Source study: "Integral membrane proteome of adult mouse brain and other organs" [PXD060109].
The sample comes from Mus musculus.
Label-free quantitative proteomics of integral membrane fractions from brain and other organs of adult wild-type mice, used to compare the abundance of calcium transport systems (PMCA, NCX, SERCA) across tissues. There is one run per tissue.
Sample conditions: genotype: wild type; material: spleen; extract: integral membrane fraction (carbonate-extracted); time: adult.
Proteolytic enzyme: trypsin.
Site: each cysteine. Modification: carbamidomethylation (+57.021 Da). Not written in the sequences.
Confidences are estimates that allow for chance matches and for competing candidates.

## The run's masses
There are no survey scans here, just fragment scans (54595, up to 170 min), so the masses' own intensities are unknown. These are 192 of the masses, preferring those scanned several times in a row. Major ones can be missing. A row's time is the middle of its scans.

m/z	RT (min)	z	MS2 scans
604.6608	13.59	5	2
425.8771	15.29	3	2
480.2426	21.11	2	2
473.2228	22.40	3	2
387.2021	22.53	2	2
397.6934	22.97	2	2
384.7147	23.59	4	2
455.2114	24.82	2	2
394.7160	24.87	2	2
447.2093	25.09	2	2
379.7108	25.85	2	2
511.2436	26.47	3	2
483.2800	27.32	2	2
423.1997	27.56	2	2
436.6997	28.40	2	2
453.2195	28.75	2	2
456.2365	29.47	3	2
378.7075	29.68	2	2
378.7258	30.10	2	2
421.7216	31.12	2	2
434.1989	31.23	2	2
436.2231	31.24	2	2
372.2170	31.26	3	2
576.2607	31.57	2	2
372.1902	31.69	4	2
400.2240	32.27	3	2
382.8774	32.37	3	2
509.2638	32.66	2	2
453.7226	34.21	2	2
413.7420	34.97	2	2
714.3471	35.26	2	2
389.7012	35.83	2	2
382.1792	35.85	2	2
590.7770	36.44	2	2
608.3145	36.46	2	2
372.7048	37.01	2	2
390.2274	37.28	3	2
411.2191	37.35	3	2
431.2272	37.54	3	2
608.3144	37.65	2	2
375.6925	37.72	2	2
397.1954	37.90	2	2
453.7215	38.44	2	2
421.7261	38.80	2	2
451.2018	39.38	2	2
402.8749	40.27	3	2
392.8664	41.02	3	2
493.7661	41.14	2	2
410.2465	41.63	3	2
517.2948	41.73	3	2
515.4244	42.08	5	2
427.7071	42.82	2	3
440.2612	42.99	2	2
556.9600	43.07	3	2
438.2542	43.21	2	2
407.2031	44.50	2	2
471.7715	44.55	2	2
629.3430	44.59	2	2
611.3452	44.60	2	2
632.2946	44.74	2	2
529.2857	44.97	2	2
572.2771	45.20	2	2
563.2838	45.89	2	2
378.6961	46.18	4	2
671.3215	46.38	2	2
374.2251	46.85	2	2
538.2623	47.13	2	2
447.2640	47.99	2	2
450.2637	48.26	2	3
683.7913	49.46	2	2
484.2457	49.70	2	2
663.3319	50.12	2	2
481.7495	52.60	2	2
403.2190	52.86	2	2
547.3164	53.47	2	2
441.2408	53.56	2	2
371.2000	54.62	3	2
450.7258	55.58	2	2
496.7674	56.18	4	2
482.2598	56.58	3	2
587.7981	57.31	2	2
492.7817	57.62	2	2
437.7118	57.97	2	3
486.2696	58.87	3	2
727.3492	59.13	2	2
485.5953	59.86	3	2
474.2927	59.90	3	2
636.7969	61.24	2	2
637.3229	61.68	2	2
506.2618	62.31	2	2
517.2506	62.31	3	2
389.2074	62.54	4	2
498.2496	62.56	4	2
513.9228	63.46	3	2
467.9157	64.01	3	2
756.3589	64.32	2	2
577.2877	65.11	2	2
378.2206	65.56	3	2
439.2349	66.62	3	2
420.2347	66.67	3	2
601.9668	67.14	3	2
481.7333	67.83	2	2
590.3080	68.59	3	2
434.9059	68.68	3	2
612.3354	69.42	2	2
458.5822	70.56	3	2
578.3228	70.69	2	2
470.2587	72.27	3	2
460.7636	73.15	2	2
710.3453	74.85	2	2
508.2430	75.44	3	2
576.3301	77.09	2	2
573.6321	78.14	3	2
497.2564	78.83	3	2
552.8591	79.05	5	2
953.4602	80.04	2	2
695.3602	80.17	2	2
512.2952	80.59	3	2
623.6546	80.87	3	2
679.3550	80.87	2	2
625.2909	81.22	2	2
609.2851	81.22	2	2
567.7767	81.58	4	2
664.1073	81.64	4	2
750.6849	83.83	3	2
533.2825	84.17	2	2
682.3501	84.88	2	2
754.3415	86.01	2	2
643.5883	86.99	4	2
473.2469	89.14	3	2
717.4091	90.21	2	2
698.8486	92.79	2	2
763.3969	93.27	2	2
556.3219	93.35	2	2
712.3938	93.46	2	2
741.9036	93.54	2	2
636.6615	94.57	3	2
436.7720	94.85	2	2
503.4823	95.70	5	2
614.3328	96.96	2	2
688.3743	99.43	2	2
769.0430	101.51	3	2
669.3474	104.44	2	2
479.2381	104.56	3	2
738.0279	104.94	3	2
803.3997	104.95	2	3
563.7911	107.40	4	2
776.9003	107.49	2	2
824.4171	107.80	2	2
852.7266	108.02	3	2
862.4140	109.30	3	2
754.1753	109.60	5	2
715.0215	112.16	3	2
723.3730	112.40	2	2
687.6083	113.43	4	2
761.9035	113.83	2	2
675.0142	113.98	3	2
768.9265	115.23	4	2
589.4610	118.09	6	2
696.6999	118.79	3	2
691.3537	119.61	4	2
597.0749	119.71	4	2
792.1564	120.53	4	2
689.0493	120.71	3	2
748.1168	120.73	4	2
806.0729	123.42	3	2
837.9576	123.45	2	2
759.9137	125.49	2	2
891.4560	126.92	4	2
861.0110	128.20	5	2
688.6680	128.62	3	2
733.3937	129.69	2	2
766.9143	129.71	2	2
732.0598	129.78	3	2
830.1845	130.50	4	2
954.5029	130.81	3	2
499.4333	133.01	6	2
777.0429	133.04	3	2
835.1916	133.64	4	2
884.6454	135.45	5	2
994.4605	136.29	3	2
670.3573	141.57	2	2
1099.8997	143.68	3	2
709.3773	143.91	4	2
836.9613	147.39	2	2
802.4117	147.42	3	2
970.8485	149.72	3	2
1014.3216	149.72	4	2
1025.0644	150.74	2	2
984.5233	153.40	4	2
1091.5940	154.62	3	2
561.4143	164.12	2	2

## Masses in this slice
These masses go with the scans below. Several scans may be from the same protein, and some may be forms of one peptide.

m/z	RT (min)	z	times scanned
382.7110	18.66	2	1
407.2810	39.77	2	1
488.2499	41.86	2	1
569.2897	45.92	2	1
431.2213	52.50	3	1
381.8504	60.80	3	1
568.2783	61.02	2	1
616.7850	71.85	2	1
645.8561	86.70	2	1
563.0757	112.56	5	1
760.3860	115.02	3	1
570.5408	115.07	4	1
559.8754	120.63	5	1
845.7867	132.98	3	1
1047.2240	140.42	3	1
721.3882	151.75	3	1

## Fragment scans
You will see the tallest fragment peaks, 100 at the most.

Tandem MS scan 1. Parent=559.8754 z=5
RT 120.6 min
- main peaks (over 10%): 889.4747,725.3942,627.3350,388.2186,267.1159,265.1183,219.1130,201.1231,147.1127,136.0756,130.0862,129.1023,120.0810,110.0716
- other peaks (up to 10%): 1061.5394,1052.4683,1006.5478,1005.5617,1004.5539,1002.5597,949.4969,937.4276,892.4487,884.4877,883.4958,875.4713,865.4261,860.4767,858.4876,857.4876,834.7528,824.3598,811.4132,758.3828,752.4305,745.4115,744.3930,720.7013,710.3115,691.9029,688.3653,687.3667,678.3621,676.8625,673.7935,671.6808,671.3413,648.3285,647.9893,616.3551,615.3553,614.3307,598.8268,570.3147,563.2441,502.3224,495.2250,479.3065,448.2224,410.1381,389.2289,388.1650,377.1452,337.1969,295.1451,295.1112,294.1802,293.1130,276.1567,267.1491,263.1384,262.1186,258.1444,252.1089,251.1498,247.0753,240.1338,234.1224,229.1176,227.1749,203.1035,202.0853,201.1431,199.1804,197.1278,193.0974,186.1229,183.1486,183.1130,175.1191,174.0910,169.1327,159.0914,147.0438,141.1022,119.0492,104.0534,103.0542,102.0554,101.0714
Fragment assignments:
* 102.0554 = immonium E
* 104.0534 = immonium M
* 110.0716 = immonium H
* 120.0810 = immonium F
* 129.1023 = y1-H2O
* 130.0862 = y1-NH3
* 136.0756 = immonium Y
* 147.1127 = y1
* 169.1327 = int(PV-CO)
* 186.1229 = int(KG)
* 197.1278 = int(PV)
* 199.1804 = int(LL-CO)
* 201.1231 = int(DI-CO)
* 227.1749 = int(LL)
* 229.1176 = int(DI)
* 234.1224 = int(NF-CO)
* 247.0753 = int(MD)
* 251.1498 = int(HI)
* 252.1089 = int(GGH)
* 258.1444 = y2-H2O
* 262.1186 = int(NF)
* 267.1159 = a2
* 276.1567 = y2
* 295.1112 = b2
* 377.1452 = int(NFD)
* 410.1381 = b3
* 448.2224 = int(DFKG)
* 502.3224 = y4
* 570.3147 = y9++
* 598.8268 = y10++
* 627.3350 = y11++
* 671.3413 = y18+++
* 671.6808 = y18+++ M+1
* 673.7935 = b11++
* 676.8625 = y12++
* 725.3942 = y13++
* 752.4305 = y6
* 758.3828 = y20+++
* 811.4132 = y15++
* 875.4713 = y16++
* 889.4747 = y7
* 1002.5597 = y8
Putative IDs:
- YMDINFDFKGDPVGGHIHSYLLEK: near certain
Source protein: Unconventional myosin-Ig (Myo1g, Q5SUA5)

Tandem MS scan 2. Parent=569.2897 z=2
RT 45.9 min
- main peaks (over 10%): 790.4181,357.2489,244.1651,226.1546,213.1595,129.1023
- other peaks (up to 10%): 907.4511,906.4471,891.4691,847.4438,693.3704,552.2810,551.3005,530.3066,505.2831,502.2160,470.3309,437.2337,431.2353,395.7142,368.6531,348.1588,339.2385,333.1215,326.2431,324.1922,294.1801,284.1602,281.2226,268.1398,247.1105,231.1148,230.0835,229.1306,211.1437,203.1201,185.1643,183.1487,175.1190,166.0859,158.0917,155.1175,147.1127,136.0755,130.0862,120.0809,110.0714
Fragment assignments:
* 136.0755 = immonium Y
* 158.0917 = y1-NH3
* 175.1190 = y1
* 247.1105 = b2
* 284.1602 = b3-CH4SO
* 348.1588 = b3
* 395.7142 = y6++
* 431.2353 = y3
* 437.2337 = y7-H2O++
* 530.3066 = y4
* 693.3704 = y5
* 790.4181 = y6
* 891.4691 = y7
Putative IDs:
- VM(ox)TPYVQQR: near certain
Source protein: Membrane progesterone receptor epsilon (Paqr9, Q6TCG2)

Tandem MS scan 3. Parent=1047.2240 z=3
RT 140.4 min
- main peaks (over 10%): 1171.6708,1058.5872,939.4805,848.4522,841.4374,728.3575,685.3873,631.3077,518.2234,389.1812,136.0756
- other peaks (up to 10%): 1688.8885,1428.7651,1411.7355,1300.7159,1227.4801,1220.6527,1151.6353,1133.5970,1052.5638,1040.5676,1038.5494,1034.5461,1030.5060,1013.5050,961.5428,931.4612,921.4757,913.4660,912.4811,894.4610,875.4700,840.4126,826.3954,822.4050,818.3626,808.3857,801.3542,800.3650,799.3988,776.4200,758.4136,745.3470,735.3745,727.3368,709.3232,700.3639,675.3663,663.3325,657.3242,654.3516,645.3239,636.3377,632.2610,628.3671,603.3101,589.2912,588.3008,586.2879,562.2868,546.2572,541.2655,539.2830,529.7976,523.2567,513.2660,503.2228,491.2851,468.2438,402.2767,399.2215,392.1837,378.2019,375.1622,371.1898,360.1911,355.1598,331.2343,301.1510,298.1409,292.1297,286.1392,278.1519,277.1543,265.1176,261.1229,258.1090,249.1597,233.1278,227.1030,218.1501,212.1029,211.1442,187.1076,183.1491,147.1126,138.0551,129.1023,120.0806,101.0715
Fragment assignments:
* 101.0715 = immonium Q
* 129.1023 = y1-H2O
* 136.0756 = immonium Y
* 147.1126 = y1
* 183.1491 = int(LP-CO)
* 187.1076 = int(VS)
* 211.1442 = int(LP)
* 212.1029 = int(NP)
* 218.1501 = y2
* 227.1030 = int(PE)
* 233.1278 = int(PY-CO)
* 249.1597 = a2
* 258.1090 = int(QE)
* 261.1229 = int(PY)
* 265.1176 = int(YT)
* 277.1543 = b2
* 286.1392 = int(GEV)
* 292.1297 = int(YQ)
* 298.1409 = int(PEA)
* 301.1510 = int(SVN)
* 331.2343 = y3
* 355.1598 = int(GPEA)
* 360.1911 = b3-H2O
* 371.1898 = int(QEL)
* 378.2019 = b3
* 389.1812 = int(PYQ)
* 399.2215 = int(IGEV)
* 468.2438 = int(QELP)
* 503.2228 = int(NPYQ)
* 518.2234 = int(PYQE)
* 523.2567 = b4-H2O
* 529.7976 = y10++
* 541.2655 = b4
* 628.3671 = y6
* 631.3077 = int(PYQEL)
* 636.3377 = b5-H2O
* 654.3516 = b5
* 657.3242 = int(PLYGPE)
* 685.3873 = y7
* 728.3575 = int(PYQELP)
* 822.4050 = b7-H2O
* 840.4126 = b7
* 848.4522 = y8
* 921.4757 = b8-H2O
* 939.4805 = b8
* 961.5428 = y9
* 1034.5461 = b9-H2O
* 1040.5676 = y10-H2O
* 1052.5638 = b9
* 1058.5872 = y10
* 1151.6353 = b10
* 1171.6708 = y11
* 1220.6527 = b11-H2O
* 1300.7159 = y12
* 1411.7355 = y13-NH3
* 1428.7651 = y13
* 1688.8885 = y15
Putative IDs:
- IYTYIGEVLVSVNPYQELPLYGPEAIAK: near certain
Source protein: Unconventional myosin-Ig (Myo1g, Q5SUA5)

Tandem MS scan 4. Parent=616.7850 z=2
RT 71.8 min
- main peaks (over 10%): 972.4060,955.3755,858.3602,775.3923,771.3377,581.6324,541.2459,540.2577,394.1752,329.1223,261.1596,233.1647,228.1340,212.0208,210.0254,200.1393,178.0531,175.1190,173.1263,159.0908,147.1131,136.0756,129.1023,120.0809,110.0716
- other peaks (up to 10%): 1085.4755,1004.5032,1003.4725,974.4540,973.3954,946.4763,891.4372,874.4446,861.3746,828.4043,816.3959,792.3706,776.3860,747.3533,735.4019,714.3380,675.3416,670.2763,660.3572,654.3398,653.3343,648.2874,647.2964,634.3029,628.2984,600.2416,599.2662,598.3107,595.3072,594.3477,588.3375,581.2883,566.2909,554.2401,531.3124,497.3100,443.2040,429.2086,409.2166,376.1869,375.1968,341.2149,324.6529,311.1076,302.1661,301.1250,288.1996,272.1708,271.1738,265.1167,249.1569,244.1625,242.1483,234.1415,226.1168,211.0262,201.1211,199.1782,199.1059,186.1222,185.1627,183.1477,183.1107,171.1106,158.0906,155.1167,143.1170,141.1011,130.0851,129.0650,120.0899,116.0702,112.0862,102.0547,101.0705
Fragment assignments:
* 102.0547 = immonium E
* 120.0809 = immonium F
* 129.1023 = y1-H2O
* 130.0851 = y1-NH3
* 147.1131 = y1
* 233.1647 = a2
* 234.1415 = y2
* 261.1596 = b2
* 375.1968 = b3
* 394.1752 = y3
* 541.2459 = y4
* 670.2763 = y5
* 771.3377 = y6
* 858.3602 = y7
* 955.3755 = y8-NH3
* 972.4060 = y8
* 1085.4755 = y9
Putative IDs:
- FLNSTEFCSK: near certain
Source protein: Membrane progesterone receptor epsilon (Paqr9, Q6TCG2)

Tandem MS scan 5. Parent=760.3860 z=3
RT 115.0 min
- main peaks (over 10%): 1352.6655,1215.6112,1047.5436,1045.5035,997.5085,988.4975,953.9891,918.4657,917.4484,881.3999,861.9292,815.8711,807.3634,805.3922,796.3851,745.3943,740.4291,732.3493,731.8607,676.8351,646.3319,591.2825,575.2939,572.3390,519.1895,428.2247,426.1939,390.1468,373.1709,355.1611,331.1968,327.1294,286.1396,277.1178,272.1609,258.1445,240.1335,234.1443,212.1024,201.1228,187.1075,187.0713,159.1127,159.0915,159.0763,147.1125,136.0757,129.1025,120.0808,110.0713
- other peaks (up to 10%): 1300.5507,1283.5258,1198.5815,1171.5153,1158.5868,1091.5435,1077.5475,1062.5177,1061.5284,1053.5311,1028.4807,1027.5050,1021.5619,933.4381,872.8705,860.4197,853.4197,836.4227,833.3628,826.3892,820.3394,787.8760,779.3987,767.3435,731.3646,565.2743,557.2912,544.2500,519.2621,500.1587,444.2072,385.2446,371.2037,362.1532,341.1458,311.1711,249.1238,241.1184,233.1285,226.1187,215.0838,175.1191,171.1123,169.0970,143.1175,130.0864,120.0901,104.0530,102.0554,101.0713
Fragment assignments:
* 101.0713 = immonium Q
* 102.0554 = immonium E
* 110.0713 = immonium H
* 120.0808 = immonium F
* 129.1025 = y1-H2O
* 130.0864 = y1-NH3
* 143.1175 = int(AV-CO)
* 147.1125 = y1
* 159.0763 = a2
* 159.1127 = int(VS-CO)
* 169.0970 = int(VS-H2O)
* 171.1123 = int(AV)
* 187.0713 = b2
* 187.1075 = int(VS)
* 234.1443 = y2
* 258.1445 = a3
* 272.1609 = int(SAL)
* 286.1396 = b3
* 355.1611 = b4-H2O
* 371.2037 = y3
* 373.1709 = b4
* 385.2446 = int(SALL)
* 426.1939 = b5-H2O
* 428.2247 = y4
* 444.2072 = b5
* 557.2912 = b6
* 575.2939 = y5
* 646.3319 = y6
* 676.8351 = y13++
* 731.8607 = y14-H2O++
* 732.3493 = y14-NH3++
* 745.3943 = y7
* 796.3851 = y15-H2O++
* 805.3922 = y15++
* 853.4197 = y16-NH3++
* 860.4197 = y8
* 861.9292 = y16++
* 917.4484 = y9
* 918.4657 = y17++
* 953.9891 = y18++
* 988.4975 = y19-H2O++
* 997.5085 = y19++
* 1027.5050 = y10-H2O
* 1028.4807 = y10-NH3
* 1045.5035 = y10
* 1158.5868 = y11
* 1198.5815 = y12-NH3
* 1215.6112 = y12
* 1352.6655 = y13
Putative IDs:
- DAVSALLEQHGLQGDVAFGHSK: near certain
Source protein: Unconventional myosin-Ig (Myo1g, Q5SUA5)

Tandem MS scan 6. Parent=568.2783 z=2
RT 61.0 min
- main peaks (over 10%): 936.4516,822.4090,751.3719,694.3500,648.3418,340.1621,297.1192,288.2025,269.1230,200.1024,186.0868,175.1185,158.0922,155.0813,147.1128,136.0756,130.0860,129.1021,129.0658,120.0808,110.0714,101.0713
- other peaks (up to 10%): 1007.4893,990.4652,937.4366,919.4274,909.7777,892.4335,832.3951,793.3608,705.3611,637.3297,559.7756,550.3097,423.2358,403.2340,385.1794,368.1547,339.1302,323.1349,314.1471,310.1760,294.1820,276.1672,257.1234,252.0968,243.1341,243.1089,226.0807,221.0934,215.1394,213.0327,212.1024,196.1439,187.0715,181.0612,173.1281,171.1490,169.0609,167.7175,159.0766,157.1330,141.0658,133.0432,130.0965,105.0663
Fragment assignments:
* 101.0713 = a2
* 120.0808 = immonium F
* 129.0658 = b2
* 158.0922 = y1-NH3
* 175.1185 = y1
* 186.0868 = int(AN)
* 200.1024 = b3
* 243.1089 = int(NAG)
* 257.1234 = int(AAN)
* 288.2025 = y2
* 297.1192 = b4-NH3
* 314.1471 = b4
* 368.1547 = b5-NH3
* 385.1794 = b5
* 637.3297 = y5
* 694.3500 = y6
* 751.3719 = y7
* 822.4090 = y8
* 919.4274 = y9-NH3
* 936.4516 = y9
* 990.4652 = y10-NH3
* 1007.4893 = y10
Putative IDs:
- GAANAGGSFDLR: near certain
Source protein: Synaptogyrin-2 (Syngr2, O55101)

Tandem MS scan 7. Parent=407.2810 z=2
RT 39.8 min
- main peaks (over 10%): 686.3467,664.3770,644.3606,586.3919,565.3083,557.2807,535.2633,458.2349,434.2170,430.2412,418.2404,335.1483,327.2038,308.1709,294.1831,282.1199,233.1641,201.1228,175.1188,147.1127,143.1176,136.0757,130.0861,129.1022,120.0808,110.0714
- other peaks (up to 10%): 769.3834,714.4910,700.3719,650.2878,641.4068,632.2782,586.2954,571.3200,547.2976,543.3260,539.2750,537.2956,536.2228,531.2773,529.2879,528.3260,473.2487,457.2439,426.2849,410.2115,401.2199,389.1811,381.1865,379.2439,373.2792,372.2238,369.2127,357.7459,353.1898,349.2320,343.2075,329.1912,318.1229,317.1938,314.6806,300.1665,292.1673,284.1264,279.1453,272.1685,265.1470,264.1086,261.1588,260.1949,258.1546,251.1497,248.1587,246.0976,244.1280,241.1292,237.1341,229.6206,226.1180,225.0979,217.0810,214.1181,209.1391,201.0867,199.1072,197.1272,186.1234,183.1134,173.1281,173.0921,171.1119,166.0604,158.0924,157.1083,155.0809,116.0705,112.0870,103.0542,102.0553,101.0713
Fragment assignments:
* 129.1022 = y1-H2O
* 130.0861 = y1-NH3
* 147.1127 = y1
* 260.1949 = y2
* 349.2320 = y6-NH3++
* 357.7459 = y6++
* 373.2792 = y3
* 586.3919 = y5
* 714.4910 = y6
Putative IDs:
- VKNVLLK: very likely
Source protein: Unconventional myosin-Ig (Myo1g, Q5SUA5)
Apparently also in the isolation window: TRAELDTVCR, 3+, precursor 407.54. Ions: y1 175.1188, b2 258.1546, b3 329.1912, y2 335.1483, y3 434.2170, b4 458.2349, y4 535.2633, b5 571.3200, y5 650.2878, b6 686.3467

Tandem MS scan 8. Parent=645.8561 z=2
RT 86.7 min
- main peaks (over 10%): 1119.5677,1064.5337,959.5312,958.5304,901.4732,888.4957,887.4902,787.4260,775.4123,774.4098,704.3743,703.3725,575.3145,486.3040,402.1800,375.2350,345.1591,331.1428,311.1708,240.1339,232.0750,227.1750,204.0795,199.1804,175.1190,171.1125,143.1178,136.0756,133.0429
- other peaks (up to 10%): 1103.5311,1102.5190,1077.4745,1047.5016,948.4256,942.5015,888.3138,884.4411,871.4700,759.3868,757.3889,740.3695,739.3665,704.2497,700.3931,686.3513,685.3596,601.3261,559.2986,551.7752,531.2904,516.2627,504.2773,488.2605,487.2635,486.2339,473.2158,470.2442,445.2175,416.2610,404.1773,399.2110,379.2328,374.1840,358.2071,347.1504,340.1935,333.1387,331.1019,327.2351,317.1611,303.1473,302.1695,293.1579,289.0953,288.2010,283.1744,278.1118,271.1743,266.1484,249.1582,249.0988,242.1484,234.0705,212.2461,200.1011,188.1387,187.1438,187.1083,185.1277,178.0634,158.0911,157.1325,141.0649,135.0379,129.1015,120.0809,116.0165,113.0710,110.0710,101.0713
Fragment assignments:
* 136.0756 = immonium Y
* 158.0911 = y1-NH3
* 175.1190 = y1
* 199.1804 = a2
* 227.1750 = b2
* 271.1743 = y2-NH3
* 288.2010 = y2
* 486.3040 = y4
* 487.2635 = b4-NH3
* 504.2773 = b4
* 601.3261 = y5
* 700.3931 = y6
* 787.4260 = y7
* 884.4411 = b8-H2O
* 901.4732 = y8
* 1047.5016 = y9-NH3
* 1064.5337 = y9
Putative IDs:
- LLYNSVDPTLR: near certain
Source protein: Unconventional myosin-Ig (Myo1g, Q5SUA5)
Apparently also in the isolation window: GLCAIAQAESLR, 2+, precursor 644.84. Ions: b2 171.1125, b3 331.1428, y3 375.2350, b4 402.1800, y5 575.3145, y6 703.3725, y7 774.4098, y8 887.4902, y9 958.5304

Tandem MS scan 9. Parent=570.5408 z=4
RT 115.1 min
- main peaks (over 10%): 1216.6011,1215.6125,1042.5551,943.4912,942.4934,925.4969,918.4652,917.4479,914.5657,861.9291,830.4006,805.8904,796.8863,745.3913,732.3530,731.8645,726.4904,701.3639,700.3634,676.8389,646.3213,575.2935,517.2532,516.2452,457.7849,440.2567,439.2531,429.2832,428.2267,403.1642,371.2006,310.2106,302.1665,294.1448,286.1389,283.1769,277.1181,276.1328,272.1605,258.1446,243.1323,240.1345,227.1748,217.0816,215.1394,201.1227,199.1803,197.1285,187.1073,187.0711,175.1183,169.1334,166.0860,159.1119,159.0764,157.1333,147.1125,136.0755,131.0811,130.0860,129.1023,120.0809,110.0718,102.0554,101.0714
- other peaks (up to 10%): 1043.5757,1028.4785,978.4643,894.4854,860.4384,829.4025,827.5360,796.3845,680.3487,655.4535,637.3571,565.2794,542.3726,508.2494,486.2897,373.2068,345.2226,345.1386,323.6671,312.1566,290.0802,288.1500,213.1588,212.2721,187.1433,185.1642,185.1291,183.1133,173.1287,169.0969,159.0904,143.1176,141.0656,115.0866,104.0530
The same neutral mass as scan 5, at another charge and at about the same time. The peaks in common include scan 5's y5, y6, y7, y9, y12, y13++, y16++ and y17++.
Fragment assignments:
* 101.0714 = immonium Q
* 102.0554 = immonium E
* 110.0718 = immonium H
* 120.0809 = immonium F
* 129.1023 = y1-H2O
* 130.0860 = y1-NH3
* 147.1125 = y1
* 159.0764 = a2
* 187.0711 = b2
* 258.1446 = a3
* 272.1605 = int(SAL)
* 276.1328 = int(AFG)
* 286.1389 = b3
* 288.1500 = y5++
* 323.6671 = y6++
* 371.2006 = y3
* 373.2068 = y7++
* 428.2267 = y4
* 508.2494 = int(LEQH)
* 575.2935 = y5
* 646.3213 = y6
* 676.8389 = y13++
* 701.3639 = b14-H2O++
* 731.8645 = y14-H2O++
* 732.3530 = y14-NH3++
* 745.3913 = y7
* 796.3845 = y15-H2O++
* 796.8863 = y15-NH3++
* 861.9291 = y16++
* 917.4479 = y9
* 918.4652 = y17++
* 1028.4785 = y10-NH3
* 1215.6125 = y12
Putative IDs:
- DAVSALLEQHGLQGDVAFGHSK: near certain
Source protein: Unconventional myosin-Ig (Myo1g, Q5SUA5)

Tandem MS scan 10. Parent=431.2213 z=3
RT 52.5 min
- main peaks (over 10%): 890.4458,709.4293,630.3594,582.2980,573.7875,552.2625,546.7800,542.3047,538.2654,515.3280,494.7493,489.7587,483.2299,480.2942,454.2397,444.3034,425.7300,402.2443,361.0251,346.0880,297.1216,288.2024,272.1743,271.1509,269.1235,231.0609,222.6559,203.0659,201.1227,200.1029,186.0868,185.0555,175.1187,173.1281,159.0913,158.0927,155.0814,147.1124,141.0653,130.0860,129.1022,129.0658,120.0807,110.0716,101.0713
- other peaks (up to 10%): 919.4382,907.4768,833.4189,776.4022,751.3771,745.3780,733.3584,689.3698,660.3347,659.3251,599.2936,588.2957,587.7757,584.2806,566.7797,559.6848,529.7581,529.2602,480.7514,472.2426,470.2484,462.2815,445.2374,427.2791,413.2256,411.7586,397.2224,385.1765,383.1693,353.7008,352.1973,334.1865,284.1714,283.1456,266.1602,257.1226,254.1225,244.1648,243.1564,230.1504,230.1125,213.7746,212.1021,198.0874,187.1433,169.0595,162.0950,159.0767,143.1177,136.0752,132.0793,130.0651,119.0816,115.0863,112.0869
Compared with scan 6, the neutral mass is about 156.10 Da heavier. The peaks in common include scan 6's b2, b3 and y1. Shifted by that mass: that scan's y2 to 444.3034 (y3 here), y7 to 907.4768 (y8 here).
Fragment assignments:
* 101.0713 = a2
* 112.0869 = immonium R-NH3
* 120.0807 = immonium F
* 129.0658 = b2
* 158.0927 = y1-NH3
* 175.1187 = y1
* 186.0868 = int(AN)
* 200.1029 = b3
* 222.6559 = y3++
* 257.1226 = int(AAN)
* 297.1216 = b4-NH3
* 353.7008 = y5++
* 397.2224 = y6++
* 425.7300 = y7++
* 427.2791 = y3-NH3
* 444.3034 = y3
* 445.2374 = y8-H2O++
* 454.2397 = y8++
* 480.7514 = y9-H2O++
* 489.7587 = y9++
* 538.2654 = y10-NH3++
* 542.3047 = y4-NH3
* 546.7800 = y10++
* 573.7875 = y11-NH3++
* 582.2980 = y11++
* 689.3698 = y5-NH3
* 776.4022 = y6-NH3
* 833.4189 = y7-NH3
* 890.4458 = y8-NH3
* 907.4768 = y8
Putative IDs:
- GAANAGGSFDLRR: near certain
Source protein: Synaptogyrin-2 (Syngr2, O55101)

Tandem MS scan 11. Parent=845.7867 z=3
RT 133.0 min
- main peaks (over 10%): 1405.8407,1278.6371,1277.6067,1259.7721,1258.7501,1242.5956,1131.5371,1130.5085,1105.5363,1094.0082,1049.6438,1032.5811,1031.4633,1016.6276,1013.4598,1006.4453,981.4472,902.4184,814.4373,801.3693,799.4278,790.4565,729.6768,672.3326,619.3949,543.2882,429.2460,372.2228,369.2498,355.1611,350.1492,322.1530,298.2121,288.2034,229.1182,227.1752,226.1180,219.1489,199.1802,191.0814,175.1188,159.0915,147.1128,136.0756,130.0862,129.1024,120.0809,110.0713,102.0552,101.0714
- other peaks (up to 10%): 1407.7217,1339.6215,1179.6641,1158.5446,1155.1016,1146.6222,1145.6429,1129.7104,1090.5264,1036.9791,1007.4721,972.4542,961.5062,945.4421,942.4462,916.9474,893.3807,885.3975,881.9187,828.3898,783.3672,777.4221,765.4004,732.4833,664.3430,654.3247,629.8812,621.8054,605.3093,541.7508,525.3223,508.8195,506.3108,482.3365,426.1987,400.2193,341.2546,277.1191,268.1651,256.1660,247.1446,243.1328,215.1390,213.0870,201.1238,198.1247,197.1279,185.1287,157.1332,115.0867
Fragment assignments:
* 101.0714 = immonium Q
* 102.0552 = immonium E
* 110.0713 = immonium H
* 120.0809 = immonium F
* 129.1024 = y1-H2O
* 130.0862 = y1-NH3
* 147.1128 = y1
* 157.1332 = int(LA-CO)
* 185.1287 = int(LA)
* 198.1247 = int(PQ-CO)
* 199.1802 = a2
* 201.1238 = int(VE-CO)
* 215.1390 = int(IE-CO)
* 219.1489 = int(FV-CO)
* 226.1180 = int(PQ)
* 227.1752 = b2
* 229.1182 = int(VE)
* 243.1328 = int(IE)
* 247.1446 = int(FV)
* 256.1660 = int(LAA)
* 277.1191 = int(EF)
* 298.2121 = b3
* 341.2546 = a4
* 369.2498 = b4
* 372.2228 = y3
* 429.2460 = y4
* 482.3365 = b5
* 508.8195 = b10++
* 543.2882 = y5
* 629.8812 = b12++
* 654.3247 = y6-H2O
* 672.3326 = y6
* 732.4833 = b7
* 783.3672 = y7-H2O
* 801.3693 = y7
* 885.3975 = y8-NH3
* 902.4184 = y8
* 1013.4598 = y9-H2O
* 1016.6276 = b10
* 1031.4633 = y9
* 1129.7104 = b11
* 1155.1016 = y21++
* 1258.7501 = b12
* 1277.6067 = y11
* 1405.8407 = b13
Putative IDs:
- ILAAILHLGNIEFVETEENGPQK: near certain
Source protein: Unconventional myosin-Ig (Myo1g, Q5SUA5)

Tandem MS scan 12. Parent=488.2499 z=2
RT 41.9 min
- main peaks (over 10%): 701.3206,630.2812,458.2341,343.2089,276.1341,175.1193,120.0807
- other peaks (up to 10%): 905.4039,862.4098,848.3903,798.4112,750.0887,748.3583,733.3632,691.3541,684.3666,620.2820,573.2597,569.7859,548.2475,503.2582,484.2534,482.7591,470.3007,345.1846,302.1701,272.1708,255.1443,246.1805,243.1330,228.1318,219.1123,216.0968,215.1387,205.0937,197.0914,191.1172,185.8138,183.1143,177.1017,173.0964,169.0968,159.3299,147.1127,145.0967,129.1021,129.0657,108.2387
Fragment assignments:
* 175.1193 = y1
* 228.1318 = b2
* 255.1443 = y2-NH3
* 272.1708 = y2
* 484.2534 = y4-CH4SO
* 548.2475 = y4
* 684.3666 = y6-CH4SO
* 748.3583 = y6
* 798.4112 = y7-CH4SO
* 862.4098 = y7
Putative IDs:
- INSIM(ox)EPR: very likely
Source protein: Unconventional myosin-Ig (Myo1g, Q5SUA5)

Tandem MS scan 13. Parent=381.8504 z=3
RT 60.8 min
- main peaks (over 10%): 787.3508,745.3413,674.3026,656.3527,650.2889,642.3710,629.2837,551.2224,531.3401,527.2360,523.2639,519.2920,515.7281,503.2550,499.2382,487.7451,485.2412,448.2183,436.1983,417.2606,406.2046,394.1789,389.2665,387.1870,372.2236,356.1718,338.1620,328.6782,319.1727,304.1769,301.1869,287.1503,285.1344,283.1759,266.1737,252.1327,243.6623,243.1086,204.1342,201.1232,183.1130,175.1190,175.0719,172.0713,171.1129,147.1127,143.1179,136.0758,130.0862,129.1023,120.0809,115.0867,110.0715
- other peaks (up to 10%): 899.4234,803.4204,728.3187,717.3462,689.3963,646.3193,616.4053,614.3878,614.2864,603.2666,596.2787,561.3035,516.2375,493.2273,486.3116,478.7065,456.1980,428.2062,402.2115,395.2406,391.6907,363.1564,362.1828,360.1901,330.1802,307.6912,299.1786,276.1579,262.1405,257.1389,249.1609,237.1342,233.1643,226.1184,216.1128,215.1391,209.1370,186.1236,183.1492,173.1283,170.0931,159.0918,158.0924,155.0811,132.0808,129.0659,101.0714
Fragment assignments:
* 110.0715 = immonium H
* 143.1179 = a2
* 158.0924 = y1-NH3
* 159.0918 = immonium W
* 171.1129 = b2
* 175.1190 = y1
* 394.1789 = y6++
* 436.1983 = y3
* 478.7065 = y7-NH3++
* 515.7281 = y8++
* 551.2224 = y4
* 650.2889 = y5
* 787.3508 = y6
Putative IDs:
- LGWHVDCTR: near certain
Source protein: Membrane progesterone receptor epsilon (Paqr9, Q6TCG2)
Apparently also in the isolation window: FRLPQPSSGR, 3+, precursor 382.21. Ions: b2 304.1769, y3 319.1727, y4 406.2046, b3 417.2606, y5 503.2550, b5 642.3710

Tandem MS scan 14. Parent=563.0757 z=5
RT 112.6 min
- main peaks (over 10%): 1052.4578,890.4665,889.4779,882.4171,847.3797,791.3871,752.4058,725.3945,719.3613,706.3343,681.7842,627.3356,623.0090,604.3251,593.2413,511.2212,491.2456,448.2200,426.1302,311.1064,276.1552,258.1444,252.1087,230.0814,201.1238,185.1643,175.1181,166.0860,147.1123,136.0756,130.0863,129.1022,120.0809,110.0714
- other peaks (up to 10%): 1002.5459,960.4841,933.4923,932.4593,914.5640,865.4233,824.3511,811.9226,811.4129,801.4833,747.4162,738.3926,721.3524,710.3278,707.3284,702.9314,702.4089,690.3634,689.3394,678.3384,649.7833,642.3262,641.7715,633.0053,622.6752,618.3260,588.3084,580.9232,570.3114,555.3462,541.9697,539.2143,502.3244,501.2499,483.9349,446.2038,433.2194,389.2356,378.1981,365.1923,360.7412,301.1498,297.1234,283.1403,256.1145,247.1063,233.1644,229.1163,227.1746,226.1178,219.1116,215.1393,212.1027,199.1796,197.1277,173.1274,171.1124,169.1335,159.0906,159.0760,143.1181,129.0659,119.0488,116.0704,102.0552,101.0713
Compared with scan 1, the neutral mass is about 16.00 Da heavier. Recurring here: that scan's y2, y4, y7, y8, y9++, y11++, y13++ and y15++. Shifted by that mass, divided by the ion's charge: scan 1's b2 to 311.1064, b3 to 426.1302, b11++ to 681.7842.
Fragment assignments:
* 102.0552 = immonium E
* 110.0714 = immonium H
* 120.0809 = immonium F
* 129.1022 = y1-H2O
* 130.0863 = y1-NH3
* 136.0756 = immonium Y
* 147.1123 = y1
* 169.1335 = int(PV-CO)
* 197.1277 = int(PV)
* 199.1796 = int(LL-CO)
* 201.1238 = int(DI-CO)
* 227.1746 = int(LL)
* 229.1163 = int(DI)
* 247.1063 = b2-CH4SO
* 252.1087 = int(GGH)
* 258.1444 = y2-H2O
* 276.1552 = y2
* 301.1498 = int(KGD)
* 311.1064 = b2
* 365.1923 = int(GGHI)
* 389.2356 = y3
* 426.1302 = b3
* 448.2200 = int(DFKG)
* 483.9349 = y13+++
* 502.3244 = y4
* 511.2212 = a4
* 539.2143 = b4
* 570.3114 = y9++
* 618.3260 = y11-H2O++
* 627.3356 = y11++
* 633.0053 = y17+++
* 681.7842 = b11++
* 725.3945 = y13++
* 752.4058 = y6
* 811.4129 = y15++
* 889.4779 = y7
* 1002.5459 = y8
Putative IDs:
- YM(ox)DINFDFKGDPVGGHIHSYLLEK: near certain
Source protein: Unconventional myosin-Ig (Myo1g, Q5SUA5)

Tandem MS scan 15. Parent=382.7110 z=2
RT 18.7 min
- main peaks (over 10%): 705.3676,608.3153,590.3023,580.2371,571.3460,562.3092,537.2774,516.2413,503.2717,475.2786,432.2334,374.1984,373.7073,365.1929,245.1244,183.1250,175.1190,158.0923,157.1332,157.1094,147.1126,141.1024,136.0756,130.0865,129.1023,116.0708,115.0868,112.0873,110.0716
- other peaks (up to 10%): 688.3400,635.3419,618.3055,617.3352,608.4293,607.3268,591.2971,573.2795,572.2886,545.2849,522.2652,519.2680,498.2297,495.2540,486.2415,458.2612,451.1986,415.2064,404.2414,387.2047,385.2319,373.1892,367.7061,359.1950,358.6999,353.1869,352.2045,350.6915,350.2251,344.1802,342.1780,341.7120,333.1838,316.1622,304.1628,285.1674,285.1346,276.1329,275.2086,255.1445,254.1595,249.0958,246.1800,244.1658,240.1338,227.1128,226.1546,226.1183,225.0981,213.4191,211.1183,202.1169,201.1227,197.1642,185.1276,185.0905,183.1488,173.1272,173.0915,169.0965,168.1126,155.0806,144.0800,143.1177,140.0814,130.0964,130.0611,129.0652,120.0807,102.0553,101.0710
Fragment assignments:
* 101.0710 = int(AG-CO)
* 112.0873 = immonium R-NH3
* 120.0807 = immonium F
* 129.0652 = int(AG)
* 157.1094 = y1-H2O
* 158.0923 = y1-NH3
* 175.1190 = y1
* 211.1183 = b2-NH3
* 245.1244 = y2-NH3
* 276.1329 = int(AGF)
* 285.1674 = b3
* 316.1622 = y3-NH3
* 333.1838 = y3
* 373.7073 = precursor-H2O++
* 374.1984 = precursor-NH3++
* 404.2414 = a4
* 415.2064 = b4-NH3
* 432.2334 = b4
* 475.2786 = a5
* 486.2415 = b5-NH3
* 503.2717 = b5
* 519.2680 = y5-H2O
* 537.2774 = y5
* 562.3092 = a6
* 572.2886 = b6-H2O
* 573.2795 = b6-NH3
* 590.3023 = b6
* 608.3153 = y6
Putative IDs:
- RAGFASR: near certain
Source protein: Unconventional myosin-Ig (Myo1g, Q5SUA5)

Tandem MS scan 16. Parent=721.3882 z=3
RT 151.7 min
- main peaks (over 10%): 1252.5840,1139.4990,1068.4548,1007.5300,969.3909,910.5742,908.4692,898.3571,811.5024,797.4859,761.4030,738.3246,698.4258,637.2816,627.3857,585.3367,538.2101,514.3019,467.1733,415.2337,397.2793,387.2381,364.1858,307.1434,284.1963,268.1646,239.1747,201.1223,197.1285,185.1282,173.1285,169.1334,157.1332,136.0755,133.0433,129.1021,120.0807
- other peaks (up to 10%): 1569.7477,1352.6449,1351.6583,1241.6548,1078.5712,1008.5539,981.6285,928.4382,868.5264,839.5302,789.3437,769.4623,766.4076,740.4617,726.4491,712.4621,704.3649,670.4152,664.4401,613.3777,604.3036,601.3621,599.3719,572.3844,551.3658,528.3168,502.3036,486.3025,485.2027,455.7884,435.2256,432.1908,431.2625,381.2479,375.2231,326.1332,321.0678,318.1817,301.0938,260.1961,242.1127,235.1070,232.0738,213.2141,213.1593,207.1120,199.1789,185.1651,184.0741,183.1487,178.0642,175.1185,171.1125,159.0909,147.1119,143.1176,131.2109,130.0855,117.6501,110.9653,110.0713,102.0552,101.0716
Fragment assignments:
* 120.0807 = immonium F
* 129.1021 = y1-H2O
* 130.0855 = y1-NH3
* 133.0433 = immonium C(cam)
* 143.1176 = int(VA-CO)
* 147.1119 = y1
* 157.1332 = a2
* 169.1334 = int(PV-CO)
* 171.1125 = int(VA)
* 173.1285 = int(TV-CO)
* 185.1282 = b2
* 185.1651 = int(LV-CO)
* 197.1285 = int(PV)
* 201.1223 = int(TV)
* 213.1593 = int(LV)
* 232.0738 = int(AC)
* 268.1646 = int(PVA)
* 284.1963 = b3
* 307.1434 = y2
* 318.1817 = int(VAF)
* 321.0678 = int(CC)
* 381.2479 = int(LPVA)
* 397.2793 = b4
* 415.2337 = int(PVAF)
* 431.2625 = int(AFVL)
* 432.1908 = int(VACT)
* 467.1733 = y3
* 485.2027 = y8++
* 514.3019 = int(PVAFV)
* 538.2101 = y4
* 627.3857 = int(PVAFVL)
* 637.2816 = y5
* 664.4401 = b7
* 738.3246 = y6
* 811.5024 = b8
* 898.3571 = y7
* 910.5742 = b9
* 969.3909 = y8
* 1068.4548 = y9
* 1139.4990 = y10
* 1252.5840 = y11
* 1351.6583 = y12
* 1569.7477 = y14
Putative IDs:
- ALVLPVAFVLAVACTVACCK: near certain
Source protein: Membrane progesterone receptor epsilon (Paqr9, Q6TCG2)

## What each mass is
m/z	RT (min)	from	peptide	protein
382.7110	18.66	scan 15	RAGFASR	Myo1g
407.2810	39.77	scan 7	VKNVLLK	Myo1g
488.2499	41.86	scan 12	INSIM(ox)EPR	Myo1g
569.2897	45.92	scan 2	VM(ox)TPYVQQR	Paqr9
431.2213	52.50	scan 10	GAANAGGSFDLRR	Syngr2
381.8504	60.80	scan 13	LGWHVDCTR	Paqr9
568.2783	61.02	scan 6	GAANAGGSFDLR	Syngr2
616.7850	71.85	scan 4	FLNSTEFCSK	Paqr9
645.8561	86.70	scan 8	LLYNSVDPTLR	Myo1g
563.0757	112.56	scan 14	YM(ox)DINFDFKGDPVGGHIHSYLLEK	Myo1g
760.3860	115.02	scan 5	DAVSALLEQHGLQGDVAFGHSK	Myo1g
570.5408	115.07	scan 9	DAVSALLEQHGLQGDVAFGHSK	Myo1g
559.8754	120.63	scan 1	YMDINFDFKGDPVGGHIHSYLLEK	Myo1g
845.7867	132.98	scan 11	ILAAILHLGNIEFVETEENGPQK	Myo1g
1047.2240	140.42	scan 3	IYTYIGEVLVSVNPYQELPLYGPEAIAK	Myo1g
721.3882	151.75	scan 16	ALVLPVAFVLAVACTVACCK	Paqr9

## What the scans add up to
- Scans 1, 3, 5, 7, 8, 9, 11, 12, 14 and 15: 8 peptides of Unconventional myosin-Ig (Myo1g, Q5SUA5). These scans cover residues 44-71, 140-146, 171-194, 281-303, 377-384, 552-562, 641-647 and 675-696 of its 1024 residues.
- Scans 2, 4, 13 and 16: 4 peptides of Membrane progesterone receptor epsilon (Paqr9, Q6TCG2). These scans cover residues 185-202, 209-228 and 365-374 of its 375 residues.
- Scans 6 and 10: 2 peptides of Synaptogyrin-2 (Syngr2, O55101). These scans cover residues 7-19 of its 224 residues.